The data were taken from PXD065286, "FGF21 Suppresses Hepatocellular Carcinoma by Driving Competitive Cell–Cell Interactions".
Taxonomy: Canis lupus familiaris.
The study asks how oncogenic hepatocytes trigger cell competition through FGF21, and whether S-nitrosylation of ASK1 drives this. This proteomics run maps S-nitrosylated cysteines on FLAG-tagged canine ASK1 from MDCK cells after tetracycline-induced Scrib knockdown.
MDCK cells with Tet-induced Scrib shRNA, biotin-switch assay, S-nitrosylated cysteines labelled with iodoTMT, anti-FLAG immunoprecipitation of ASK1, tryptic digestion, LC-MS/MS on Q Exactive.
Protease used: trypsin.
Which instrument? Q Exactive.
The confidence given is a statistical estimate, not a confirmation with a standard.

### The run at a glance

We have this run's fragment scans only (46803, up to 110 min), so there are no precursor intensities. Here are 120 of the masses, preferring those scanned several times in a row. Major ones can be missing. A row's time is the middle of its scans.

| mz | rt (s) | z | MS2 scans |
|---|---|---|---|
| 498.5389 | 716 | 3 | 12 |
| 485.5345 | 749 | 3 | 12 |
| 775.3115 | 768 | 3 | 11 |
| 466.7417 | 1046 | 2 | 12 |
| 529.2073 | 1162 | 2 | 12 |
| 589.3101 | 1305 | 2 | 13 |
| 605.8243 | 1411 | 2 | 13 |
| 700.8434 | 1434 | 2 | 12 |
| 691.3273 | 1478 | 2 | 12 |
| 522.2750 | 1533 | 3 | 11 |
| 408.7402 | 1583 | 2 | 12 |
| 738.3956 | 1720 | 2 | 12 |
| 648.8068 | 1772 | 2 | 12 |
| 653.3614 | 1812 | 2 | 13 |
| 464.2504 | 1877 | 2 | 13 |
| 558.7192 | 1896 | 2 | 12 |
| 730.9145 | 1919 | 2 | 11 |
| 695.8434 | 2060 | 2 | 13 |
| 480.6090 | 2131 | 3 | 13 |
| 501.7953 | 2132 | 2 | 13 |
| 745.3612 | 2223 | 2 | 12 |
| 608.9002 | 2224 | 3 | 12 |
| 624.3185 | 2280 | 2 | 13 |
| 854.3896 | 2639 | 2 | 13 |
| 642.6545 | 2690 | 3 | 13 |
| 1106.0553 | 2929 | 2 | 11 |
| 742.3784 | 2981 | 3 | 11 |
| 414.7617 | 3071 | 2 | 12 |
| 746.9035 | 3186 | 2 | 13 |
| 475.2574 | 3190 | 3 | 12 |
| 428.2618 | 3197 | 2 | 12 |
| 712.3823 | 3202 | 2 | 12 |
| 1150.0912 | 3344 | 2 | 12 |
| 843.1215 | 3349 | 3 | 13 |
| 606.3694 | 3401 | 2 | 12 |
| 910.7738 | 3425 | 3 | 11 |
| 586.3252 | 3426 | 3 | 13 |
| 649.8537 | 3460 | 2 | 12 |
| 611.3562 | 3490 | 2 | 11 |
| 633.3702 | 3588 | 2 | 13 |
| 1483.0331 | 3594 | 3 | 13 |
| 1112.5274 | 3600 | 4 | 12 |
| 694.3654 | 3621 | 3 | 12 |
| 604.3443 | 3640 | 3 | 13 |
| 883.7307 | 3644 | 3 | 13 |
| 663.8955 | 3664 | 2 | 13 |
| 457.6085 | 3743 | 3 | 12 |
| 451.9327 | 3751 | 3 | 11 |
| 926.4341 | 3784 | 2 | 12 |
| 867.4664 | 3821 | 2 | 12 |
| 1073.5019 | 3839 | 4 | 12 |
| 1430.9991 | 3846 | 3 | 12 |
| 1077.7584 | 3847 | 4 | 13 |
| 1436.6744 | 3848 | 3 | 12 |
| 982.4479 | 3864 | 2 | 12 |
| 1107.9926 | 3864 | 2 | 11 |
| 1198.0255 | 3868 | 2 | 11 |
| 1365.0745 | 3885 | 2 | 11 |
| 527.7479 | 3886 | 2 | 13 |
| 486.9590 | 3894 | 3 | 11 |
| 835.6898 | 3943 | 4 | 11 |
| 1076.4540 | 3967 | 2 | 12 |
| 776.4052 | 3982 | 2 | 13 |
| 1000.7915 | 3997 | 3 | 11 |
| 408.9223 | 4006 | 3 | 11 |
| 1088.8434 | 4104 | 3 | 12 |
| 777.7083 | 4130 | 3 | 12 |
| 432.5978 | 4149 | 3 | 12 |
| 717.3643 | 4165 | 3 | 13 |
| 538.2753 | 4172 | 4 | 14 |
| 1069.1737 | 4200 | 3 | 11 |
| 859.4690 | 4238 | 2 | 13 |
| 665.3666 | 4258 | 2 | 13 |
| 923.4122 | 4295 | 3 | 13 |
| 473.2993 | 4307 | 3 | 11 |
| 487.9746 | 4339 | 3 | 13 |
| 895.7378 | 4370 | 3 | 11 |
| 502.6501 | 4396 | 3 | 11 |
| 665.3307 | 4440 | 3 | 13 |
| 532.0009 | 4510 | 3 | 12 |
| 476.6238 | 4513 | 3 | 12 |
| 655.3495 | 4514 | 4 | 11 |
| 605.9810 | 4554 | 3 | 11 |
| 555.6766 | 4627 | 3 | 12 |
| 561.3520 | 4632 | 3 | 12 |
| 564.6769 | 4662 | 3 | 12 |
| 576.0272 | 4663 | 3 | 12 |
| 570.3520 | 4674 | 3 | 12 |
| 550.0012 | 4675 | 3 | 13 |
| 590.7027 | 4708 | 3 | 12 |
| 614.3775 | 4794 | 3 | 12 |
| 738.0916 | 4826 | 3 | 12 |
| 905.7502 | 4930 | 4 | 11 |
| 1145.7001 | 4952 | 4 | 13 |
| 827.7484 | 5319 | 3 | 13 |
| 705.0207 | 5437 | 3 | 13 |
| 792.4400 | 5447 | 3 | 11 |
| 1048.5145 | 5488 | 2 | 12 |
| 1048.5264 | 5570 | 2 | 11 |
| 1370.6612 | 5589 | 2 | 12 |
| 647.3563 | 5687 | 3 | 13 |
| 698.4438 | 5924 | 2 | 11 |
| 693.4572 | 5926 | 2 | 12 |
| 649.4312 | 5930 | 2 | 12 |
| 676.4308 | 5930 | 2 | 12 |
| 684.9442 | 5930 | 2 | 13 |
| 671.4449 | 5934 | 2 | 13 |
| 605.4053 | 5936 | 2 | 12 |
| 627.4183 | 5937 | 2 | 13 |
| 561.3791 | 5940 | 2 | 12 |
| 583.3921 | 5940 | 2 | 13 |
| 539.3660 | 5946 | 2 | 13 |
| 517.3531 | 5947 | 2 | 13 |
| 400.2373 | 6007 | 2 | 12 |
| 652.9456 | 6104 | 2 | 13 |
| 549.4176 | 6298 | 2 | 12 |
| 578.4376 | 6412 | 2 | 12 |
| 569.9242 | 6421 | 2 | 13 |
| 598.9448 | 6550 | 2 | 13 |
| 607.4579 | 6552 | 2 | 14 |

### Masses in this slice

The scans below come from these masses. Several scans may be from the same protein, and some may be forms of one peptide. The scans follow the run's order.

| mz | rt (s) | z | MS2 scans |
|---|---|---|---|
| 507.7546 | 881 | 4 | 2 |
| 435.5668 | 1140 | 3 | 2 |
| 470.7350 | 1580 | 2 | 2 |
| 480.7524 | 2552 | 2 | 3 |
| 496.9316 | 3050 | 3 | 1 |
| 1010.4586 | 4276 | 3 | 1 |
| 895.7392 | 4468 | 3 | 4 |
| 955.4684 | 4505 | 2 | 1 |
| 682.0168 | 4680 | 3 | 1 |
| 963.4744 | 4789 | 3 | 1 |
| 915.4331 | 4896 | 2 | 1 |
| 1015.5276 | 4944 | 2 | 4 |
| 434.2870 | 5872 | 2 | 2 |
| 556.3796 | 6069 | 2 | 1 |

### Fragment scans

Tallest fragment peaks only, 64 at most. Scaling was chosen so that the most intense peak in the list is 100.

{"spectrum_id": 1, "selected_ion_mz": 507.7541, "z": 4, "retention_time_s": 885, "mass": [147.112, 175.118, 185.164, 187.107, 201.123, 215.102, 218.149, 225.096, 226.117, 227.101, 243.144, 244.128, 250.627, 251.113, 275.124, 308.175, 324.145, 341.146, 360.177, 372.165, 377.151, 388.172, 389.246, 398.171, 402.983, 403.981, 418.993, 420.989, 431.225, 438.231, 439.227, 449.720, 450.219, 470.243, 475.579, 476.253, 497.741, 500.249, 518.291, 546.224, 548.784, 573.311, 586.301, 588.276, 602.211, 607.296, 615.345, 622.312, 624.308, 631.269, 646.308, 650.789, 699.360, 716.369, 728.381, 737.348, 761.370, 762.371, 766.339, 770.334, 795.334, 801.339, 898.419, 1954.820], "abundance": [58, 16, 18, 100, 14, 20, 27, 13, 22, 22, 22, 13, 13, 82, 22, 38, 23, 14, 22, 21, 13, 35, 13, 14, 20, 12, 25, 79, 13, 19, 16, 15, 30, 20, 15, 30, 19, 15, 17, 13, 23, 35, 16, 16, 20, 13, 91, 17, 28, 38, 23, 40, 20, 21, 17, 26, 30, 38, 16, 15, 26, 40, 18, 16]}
Best match: KDTKPEPMEEDLPENKK (prob. 90%)
Fragment ions: y5 (615.345); y1 (147.112); b11 2+ (650.789); y5 2+ (308.175); b2-NH3 (227.101); b2-H2O (226.117); int. PMEED (602.211); b6 (699.360); y4 (518.291); int. PEN (341.146); b2 (244.128); y3 (389.246)

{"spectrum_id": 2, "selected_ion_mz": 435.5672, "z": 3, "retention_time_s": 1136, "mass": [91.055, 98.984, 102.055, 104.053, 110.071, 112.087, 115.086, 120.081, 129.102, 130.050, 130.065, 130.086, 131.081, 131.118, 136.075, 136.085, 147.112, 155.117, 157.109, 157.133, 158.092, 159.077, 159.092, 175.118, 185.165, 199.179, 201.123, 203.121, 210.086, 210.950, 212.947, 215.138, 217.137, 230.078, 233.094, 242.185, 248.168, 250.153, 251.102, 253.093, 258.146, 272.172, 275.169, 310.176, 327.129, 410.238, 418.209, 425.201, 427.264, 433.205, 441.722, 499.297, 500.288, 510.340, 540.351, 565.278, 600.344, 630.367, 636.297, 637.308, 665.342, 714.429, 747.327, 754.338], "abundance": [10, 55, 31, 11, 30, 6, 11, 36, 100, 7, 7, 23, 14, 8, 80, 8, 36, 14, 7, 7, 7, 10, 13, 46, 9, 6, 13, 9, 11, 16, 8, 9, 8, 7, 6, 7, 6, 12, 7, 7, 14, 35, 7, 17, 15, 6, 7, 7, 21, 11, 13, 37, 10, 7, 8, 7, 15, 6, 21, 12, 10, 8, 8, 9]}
Best match: KLNAIEPNDYK (prob. 99%)
Fragment ions: y1-H2O (129.102); immonium Y (136.075); y1 (147.112); immonium E (102.055); y1-NH3 (130.086); y5 (636.297); b4 (427.264); y2 (310.176); int. PND (327.129); y6-H2O (747.327); b5 (540.351); b2 (242.185); y3 (425.201); b4-NH3 (410.238)

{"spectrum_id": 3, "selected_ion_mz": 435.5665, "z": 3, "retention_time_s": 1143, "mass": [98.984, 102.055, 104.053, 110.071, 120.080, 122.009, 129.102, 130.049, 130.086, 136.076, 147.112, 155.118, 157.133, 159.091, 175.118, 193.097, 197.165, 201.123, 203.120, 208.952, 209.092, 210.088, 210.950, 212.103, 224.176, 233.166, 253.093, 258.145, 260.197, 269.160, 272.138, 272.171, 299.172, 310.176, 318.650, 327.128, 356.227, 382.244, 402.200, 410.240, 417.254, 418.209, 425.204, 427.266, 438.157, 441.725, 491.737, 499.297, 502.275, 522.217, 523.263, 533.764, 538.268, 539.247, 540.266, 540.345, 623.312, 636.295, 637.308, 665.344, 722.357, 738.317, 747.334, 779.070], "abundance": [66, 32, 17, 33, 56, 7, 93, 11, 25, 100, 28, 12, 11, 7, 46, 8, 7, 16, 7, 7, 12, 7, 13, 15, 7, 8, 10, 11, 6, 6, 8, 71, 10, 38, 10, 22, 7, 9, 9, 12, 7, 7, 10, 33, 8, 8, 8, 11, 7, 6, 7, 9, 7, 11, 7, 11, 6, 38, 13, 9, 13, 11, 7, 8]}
Same precursor as scan 2 and at about the same time. The peaks in common include scan 2's b4, b5, y1, y2, y3 and y5.
Best match: KLNAIEPNDYK (prob. 99%)
Fragment ions: immonium Y (136.076); y1-H2O (129.102); y5 (636.295); y2 (310.176); b4 (427.266); immonium E (102.055); y1 (147.112); y1-NH3 (130.086); int. PND (327.128); b4-NH3 (410.240); b5 (540.345); y4 (539.247); y5 2+ (318.650); int. LNA (299.172); y3 (425.204); b2-H2O (224.176); b3 (356.227); y6-H2O (747.334); y4-NH3 (522.217)

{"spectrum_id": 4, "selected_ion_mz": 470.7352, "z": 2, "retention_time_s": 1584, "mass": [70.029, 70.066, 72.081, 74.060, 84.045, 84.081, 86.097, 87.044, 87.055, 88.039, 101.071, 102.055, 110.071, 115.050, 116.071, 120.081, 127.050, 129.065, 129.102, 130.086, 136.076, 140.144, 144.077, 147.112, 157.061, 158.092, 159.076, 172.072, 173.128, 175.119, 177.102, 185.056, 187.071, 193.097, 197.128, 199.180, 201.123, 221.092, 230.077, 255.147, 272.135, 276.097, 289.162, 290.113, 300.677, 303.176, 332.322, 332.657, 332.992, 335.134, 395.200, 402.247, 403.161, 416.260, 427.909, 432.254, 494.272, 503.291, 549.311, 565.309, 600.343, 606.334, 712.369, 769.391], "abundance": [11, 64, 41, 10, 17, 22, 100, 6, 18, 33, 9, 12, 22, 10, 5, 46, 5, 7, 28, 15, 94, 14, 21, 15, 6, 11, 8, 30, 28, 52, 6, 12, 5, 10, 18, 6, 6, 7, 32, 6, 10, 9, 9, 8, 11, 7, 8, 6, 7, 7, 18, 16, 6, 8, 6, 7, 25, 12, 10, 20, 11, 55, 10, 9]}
Best match: NGYGFINR (prob. 80%) or NGYGFLNR (prob. 20%)
These differ only by I and L, which have the same mass.
Fragment ions for the first candidate: immonium L/I (86.097); immonium Y (136.076); y5 (606.334); y1 (175.119); immonium F (120.081); b2 (172.072); a2 (144.077); a1 (87.055); y3 (402.247); y1-NH3 (158.092); y4 (549.311); int. GY-CO (193.097); y2-NH3 (272.135); y2 (289.162); y6 (769.391); b3 (335.134); int. GY (221.092)

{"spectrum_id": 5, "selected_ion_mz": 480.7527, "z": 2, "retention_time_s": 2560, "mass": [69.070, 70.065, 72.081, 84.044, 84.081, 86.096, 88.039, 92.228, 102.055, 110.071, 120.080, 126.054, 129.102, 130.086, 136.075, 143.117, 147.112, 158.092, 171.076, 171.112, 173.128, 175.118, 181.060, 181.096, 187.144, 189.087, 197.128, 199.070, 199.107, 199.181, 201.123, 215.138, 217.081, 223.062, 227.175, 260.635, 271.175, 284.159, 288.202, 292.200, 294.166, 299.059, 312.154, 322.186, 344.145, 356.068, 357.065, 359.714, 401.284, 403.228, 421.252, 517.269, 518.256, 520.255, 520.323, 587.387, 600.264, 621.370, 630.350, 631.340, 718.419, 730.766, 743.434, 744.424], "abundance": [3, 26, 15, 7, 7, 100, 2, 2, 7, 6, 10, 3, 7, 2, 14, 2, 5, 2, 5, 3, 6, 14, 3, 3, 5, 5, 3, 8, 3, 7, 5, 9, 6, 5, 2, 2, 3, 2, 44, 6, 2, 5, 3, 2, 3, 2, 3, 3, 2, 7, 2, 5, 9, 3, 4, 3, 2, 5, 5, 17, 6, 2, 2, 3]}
Best match: TVEDLDIR (prob. 80%)
Fragment ions: immonium L/I (86.096); y2 (288.202); y5 (631.340); immonium V (72.081); y1 (175.118); immonium E (102.055); y3 (403.228); immonium E-H2O (84.044); a2 (173.128); b2 (201.123); y2-NH3 (271.175); b3-H2O (312.154); int. VED (344.145); y1-NH3 (158.092); immonium D (88.039)

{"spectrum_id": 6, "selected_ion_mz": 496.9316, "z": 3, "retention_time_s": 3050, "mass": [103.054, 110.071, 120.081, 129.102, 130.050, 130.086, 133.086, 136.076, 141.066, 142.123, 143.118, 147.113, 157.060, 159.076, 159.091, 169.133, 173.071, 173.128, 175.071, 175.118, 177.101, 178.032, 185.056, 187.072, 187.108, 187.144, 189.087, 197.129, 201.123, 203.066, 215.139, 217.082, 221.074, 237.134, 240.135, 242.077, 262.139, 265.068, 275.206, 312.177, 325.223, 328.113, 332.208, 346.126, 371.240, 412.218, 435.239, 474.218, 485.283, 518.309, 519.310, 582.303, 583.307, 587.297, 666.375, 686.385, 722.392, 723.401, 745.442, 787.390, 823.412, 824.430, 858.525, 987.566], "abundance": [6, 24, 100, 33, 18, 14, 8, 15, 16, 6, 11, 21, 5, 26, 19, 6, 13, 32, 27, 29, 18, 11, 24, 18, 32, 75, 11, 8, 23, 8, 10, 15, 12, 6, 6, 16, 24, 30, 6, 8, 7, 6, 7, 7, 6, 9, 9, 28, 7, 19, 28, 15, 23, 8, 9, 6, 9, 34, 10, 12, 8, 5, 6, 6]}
Best match: GEVSEEIEDIIKK (prob. 90%)
Fragment ions: y1-H2O (129.102); a2 (159.076); y1 (147.113); b2 (187.072); y1-NH3 (130.086); y6 (745.442); y8-H2O 2+ (485.283); y7 (858.525); y8 (987.566); y2 (275.206)

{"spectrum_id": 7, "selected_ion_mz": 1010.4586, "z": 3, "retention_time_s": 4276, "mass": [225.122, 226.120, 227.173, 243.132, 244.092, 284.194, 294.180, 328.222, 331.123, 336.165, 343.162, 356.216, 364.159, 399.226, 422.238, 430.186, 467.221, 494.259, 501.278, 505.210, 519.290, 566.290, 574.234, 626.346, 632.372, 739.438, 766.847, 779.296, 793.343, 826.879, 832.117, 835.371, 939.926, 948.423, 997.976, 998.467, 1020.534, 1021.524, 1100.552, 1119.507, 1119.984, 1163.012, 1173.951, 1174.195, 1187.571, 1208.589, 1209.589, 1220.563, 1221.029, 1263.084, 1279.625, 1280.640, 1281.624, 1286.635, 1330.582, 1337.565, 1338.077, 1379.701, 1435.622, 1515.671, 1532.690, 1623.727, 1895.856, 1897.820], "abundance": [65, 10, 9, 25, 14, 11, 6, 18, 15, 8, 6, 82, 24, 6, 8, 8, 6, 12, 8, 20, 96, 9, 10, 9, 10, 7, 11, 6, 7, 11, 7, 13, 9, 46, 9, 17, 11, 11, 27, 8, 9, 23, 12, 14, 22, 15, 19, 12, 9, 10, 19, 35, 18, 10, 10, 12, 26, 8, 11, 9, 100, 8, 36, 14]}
Best match: [+42.0106]-SLIC[+45.9877]SISNEVPEHPC[+45.9877]VSPVSNHVYER (prob. 90%)
Fragment ions: y13 (1532.690); b3 (356.216); b2-H2O (225.122); y16 2+ (948.423); y16 (1895.856); y9 (1100.552); y23 2+ iso1 (1338.077); b2 (243.132); int. PEH (364.159); y20 2+ (1163.012); y10 (1187.571); b4 (505.210); a3 (328.222); int. SNE (331.123); int. NE (244.092); y14 2+ (835.371); y23 2+ (1337.565); y13 2+ (766.847); y12 (1435.622); y22 2+ (1263.084); b5-H2O (574.234); y11 (1286.635); y4 (566.290); y13-NH3 (1515.671); y19 2+ (1119.507); y3 (467.221); int. NEV (343.162)
Probable co-eluting peptide: IIGLDQVAGMSETALPGAFK [z=2] - b2 (227.173); b3 (284.194); y2 (294.180); y4 (422.238); y5 (519.290); y6 (632.372); y10 (1020.534); y12 (1208.589); y13 (1279.625)

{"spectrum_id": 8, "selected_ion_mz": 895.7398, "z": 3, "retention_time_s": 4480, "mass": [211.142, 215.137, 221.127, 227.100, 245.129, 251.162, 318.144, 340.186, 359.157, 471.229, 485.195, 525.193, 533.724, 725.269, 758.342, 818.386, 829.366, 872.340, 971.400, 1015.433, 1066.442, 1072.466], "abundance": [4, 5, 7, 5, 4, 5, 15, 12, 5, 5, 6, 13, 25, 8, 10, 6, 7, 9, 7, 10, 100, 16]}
Best match: not identified

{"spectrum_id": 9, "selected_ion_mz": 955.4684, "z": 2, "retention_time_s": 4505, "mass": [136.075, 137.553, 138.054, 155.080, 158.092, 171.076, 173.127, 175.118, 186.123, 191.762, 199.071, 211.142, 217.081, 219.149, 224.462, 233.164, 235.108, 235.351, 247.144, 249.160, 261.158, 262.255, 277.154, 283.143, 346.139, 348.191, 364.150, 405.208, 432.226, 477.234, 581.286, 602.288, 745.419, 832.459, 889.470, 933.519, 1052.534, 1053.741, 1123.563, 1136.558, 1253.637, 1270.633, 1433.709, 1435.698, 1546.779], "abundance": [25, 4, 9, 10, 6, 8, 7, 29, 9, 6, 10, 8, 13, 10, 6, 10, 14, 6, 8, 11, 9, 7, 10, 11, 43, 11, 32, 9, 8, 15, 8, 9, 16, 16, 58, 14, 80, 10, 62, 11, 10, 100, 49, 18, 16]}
Best match: ESFLYFAYGSNLLTER (prob. 99%)
Fragment ions: y11 (1270.633); y9 (1052.534); y10 (1123.563); y8 (889.470); y12 (1433.709); b3-H2O (346.139); b3 (364.150); y1 (175.118); immonium Y (136.075); y13 (1546.779); y7 (832.459); y6 (745.419); b4 (477.234); int. SF (235.108); b2 (217.081); int. LY-CO (249.160); int. SFL (348.191); b2-H2O (199.071); int. FL-CO (233.164); int. LY (277.154); y3 (405.208); int. FL (261.158); y1-NH3 (158.092)

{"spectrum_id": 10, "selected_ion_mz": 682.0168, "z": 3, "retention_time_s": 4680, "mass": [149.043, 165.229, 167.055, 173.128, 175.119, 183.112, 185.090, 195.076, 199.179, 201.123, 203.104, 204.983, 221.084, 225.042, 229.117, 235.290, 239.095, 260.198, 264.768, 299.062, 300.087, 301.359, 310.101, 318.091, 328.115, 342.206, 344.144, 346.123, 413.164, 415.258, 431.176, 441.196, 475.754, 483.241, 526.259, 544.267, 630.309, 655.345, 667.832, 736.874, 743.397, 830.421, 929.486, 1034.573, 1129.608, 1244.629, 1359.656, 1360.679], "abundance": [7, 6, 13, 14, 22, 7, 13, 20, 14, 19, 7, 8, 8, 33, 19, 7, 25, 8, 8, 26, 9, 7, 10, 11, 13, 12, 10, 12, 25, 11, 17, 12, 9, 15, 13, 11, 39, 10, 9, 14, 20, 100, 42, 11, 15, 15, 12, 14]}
Best match: ETDLLLDDSLVSLFGNHR (prob. 99%)
Fragment ions: y7 (830.421); y8 (929.486); y5 (630.309); y1 (175.119); y6 (743.397); int. DL (229.117); int. SL (201.123); int. LDDS (431.176); y10 (1129.608); y4 (483.241); y11 (1244.629); y13 2+ (736.874); int. SL-CO (173.128); b3-H2O (328.115); y12 (1359.656); b3 (346.123); b4-H2O (441.196); int. DDS (318.091); int. LDD (344.144); int. SL-H2O (183.112); a2 (203.104)

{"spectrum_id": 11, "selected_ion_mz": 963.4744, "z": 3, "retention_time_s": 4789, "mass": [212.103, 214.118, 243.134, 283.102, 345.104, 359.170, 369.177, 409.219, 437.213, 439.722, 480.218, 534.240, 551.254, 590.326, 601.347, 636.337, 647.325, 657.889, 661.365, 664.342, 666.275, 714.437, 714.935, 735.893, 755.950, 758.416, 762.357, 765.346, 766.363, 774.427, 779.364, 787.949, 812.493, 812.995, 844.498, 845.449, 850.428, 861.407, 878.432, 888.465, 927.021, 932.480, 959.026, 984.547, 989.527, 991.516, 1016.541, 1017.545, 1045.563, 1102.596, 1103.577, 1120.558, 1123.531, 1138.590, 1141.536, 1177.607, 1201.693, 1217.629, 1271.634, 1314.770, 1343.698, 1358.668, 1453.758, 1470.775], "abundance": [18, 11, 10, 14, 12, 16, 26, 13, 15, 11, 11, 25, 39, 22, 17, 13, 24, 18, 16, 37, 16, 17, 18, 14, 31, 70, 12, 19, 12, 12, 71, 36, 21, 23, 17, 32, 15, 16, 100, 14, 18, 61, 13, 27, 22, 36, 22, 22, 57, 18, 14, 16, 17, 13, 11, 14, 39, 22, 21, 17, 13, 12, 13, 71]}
Best match: TSETWHGGIATIFQSPGDEVWGVVWK picked at isotope +1 (prob. 50%)
Fragment ions: y8-H2O (984.547); y18 2+ (1016.541); y11 (1271.634); b11-H2O (1123.531); y11 2+ (636.337); y6 (774.427); y12 (1358.668); b11 (1141.536)

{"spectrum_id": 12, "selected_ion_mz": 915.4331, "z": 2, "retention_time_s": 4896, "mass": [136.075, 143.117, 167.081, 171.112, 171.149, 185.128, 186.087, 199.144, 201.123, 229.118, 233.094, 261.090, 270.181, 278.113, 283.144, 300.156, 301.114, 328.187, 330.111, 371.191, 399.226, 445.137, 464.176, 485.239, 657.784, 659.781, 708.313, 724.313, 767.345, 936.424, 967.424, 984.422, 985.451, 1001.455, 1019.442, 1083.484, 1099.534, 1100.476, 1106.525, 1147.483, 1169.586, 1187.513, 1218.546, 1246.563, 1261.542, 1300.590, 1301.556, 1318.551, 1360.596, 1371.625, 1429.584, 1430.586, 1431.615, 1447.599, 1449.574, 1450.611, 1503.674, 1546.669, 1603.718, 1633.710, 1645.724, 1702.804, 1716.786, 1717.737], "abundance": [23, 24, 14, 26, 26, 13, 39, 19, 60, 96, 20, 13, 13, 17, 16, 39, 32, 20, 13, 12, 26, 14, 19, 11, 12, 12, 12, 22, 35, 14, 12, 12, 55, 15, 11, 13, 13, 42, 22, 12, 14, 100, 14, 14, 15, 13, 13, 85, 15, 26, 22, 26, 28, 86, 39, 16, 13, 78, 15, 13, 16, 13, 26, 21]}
Best match: none found

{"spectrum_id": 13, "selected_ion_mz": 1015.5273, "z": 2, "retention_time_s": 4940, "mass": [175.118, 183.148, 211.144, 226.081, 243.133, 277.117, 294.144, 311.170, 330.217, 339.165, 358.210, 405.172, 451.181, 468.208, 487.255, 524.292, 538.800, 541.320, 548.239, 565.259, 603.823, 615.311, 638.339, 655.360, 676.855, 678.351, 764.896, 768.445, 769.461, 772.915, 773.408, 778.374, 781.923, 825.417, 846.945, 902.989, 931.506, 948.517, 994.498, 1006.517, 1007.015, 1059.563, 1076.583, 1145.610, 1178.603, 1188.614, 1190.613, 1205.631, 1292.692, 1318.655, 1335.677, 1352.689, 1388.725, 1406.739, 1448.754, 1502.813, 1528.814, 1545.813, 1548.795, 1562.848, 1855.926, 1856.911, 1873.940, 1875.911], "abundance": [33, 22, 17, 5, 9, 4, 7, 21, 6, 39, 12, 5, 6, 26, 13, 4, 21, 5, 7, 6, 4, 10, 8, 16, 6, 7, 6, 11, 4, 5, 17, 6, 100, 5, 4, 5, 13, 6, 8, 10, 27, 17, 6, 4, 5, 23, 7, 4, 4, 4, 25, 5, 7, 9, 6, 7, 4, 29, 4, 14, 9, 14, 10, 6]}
Best match: (-17.03)-QNLEPLFEQYINNLRR (prob. 99%)
Fragment ions: y12 2+ (781.923); b3 (339.165); y1 (175.118); y12-NH3 (1545.813); p-NH3 2+ (1007.015); b4 (468.208); y10-NH3 (1335.677); y9-NH3 (1188.614); int. PL-CO (183.148); a3 (311.170); y8 2+ (538.800); y8-NH3 (1059.563); y12-NH3 2+ (773.408); int. PL (211.144); y5-NH3 (655.360); y12 (1562.848); int. EPLF (487.255); y7-NH3 (931.506); int. PLF (358.210); y6-NH3 (768.445); p-H2O 2+ (1006.517); int. PLFEQ (615.311); b15 (1855.926); int. LE (243.133); b6 (678.351); b5-NH3 (548.239); b4-NH3 (451.181); y10 2+ (676.855); int. PLFEQY (778.374); b5 (565.259); y8 (1076.583); y11-NH3 (1448.754); y4-NH3 (541.320); b7 (825.417); y12-H2O 2+ (772.915); y14 2+ (902.989); b2 (226.081); y10 (1352.689); int. FE (277.117); y9 (1205.631)

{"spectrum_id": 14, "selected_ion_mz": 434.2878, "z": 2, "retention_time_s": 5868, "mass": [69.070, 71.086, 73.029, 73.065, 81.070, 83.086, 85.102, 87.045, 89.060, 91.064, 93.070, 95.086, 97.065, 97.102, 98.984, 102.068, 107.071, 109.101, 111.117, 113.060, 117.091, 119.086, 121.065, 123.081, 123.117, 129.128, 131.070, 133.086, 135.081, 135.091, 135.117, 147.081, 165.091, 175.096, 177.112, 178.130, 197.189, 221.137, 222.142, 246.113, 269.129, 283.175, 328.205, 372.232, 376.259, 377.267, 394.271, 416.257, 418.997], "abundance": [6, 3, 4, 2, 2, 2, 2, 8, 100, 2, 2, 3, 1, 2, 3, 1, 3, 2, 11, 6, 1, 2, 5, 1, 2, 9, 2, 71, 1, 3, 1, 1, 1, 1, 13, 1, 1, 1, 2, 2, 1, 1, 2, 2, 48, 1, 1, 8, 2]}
Best match: none found

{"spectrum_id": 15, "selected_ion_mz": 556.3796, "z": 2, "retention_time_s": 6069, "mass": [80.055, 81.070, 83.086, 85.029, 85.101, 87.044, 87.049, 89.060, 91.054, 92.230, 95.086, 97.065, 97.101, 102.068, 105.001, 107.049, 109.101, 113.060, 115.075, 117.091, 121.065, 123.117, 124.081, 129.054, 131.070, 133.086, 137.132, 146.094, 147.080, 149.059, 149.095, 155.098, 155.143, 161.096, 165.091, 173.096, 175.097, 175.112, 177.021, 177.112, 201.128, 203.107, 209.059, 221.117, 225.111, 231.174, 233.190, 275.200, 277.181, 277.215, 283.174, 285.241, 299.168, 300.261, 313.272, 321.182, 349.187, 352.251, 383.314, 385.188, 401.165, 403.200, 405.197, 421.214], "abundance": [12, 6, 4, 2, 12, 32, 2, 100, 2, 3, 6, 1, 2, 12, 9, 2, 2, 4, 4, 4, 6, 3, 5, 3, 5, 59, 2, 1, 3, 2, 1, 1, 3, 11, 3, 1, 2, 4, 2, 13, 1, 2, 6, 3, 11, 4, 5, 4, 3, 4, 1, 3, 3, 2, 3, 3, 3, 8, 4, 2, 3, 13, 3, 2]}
Best match: unassigned

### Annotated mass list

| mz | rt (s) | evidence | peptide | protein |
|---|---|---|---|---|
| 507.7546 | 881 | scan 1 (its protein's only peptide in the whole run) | KDTKPEPMEEDLPENKK | STIP1 (rests on one peptide) |
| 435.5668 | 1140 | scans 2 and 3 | KLNAIEPNDYK | GGCT |
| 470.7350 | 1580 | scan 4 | NGYGFINR (I or L uncertain) | CSD domain-containing protein (A0A8C0MGN4) |
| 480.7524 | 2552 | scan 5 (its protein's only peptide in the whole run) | TVEDLDIR (uncertain) | Lipocalin/cytosolic fatty-acid binding domain-containing protein (A0A8C0M052), if the peptide is right (rests on one peptide) |
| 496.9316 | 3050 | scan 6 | GEVSEEIEDIIKK | GGCT |
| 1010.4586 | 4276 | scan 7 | [+42.0106]-SLIC[+45.9877]SISNEVPEHPC[+45.9877]VSPVSNHVYER | PRPF19 |
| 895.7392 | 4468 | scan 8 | no label | - |
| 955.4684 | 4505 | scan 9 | ESFLYFAYGSNLLTER | GGCT |
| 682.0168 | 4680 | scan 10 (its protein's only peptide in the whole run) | ETDLLLDDSLVSLFGNHR | PRDX5 (rests on one peptide) |
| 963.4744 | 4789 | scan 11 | TSETWHGGIATIFQSPGDEVWGVVWK picked at isotope +1 (only a guess) | GGCT, if the peptide is right |
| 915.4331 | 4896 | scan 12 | no label | - |
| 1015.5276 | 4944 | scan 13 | (-17.03)-QNLEPLFEQYINNLRR | KRT5 of Homo sapiens (or a close relative), a contaminant |
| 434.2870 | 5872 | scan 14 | no label | - |
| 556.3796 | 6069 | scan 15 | no label | - |

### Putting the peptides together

- Scans 2, 3, 6 and 9: 3 peptides of Gamma-glutamylcyclotransferase (GGCT, A0A8C0Q547). These scans cover residues 15-30 and 159-182 of its 188 residues. Scan 11 may belong here too.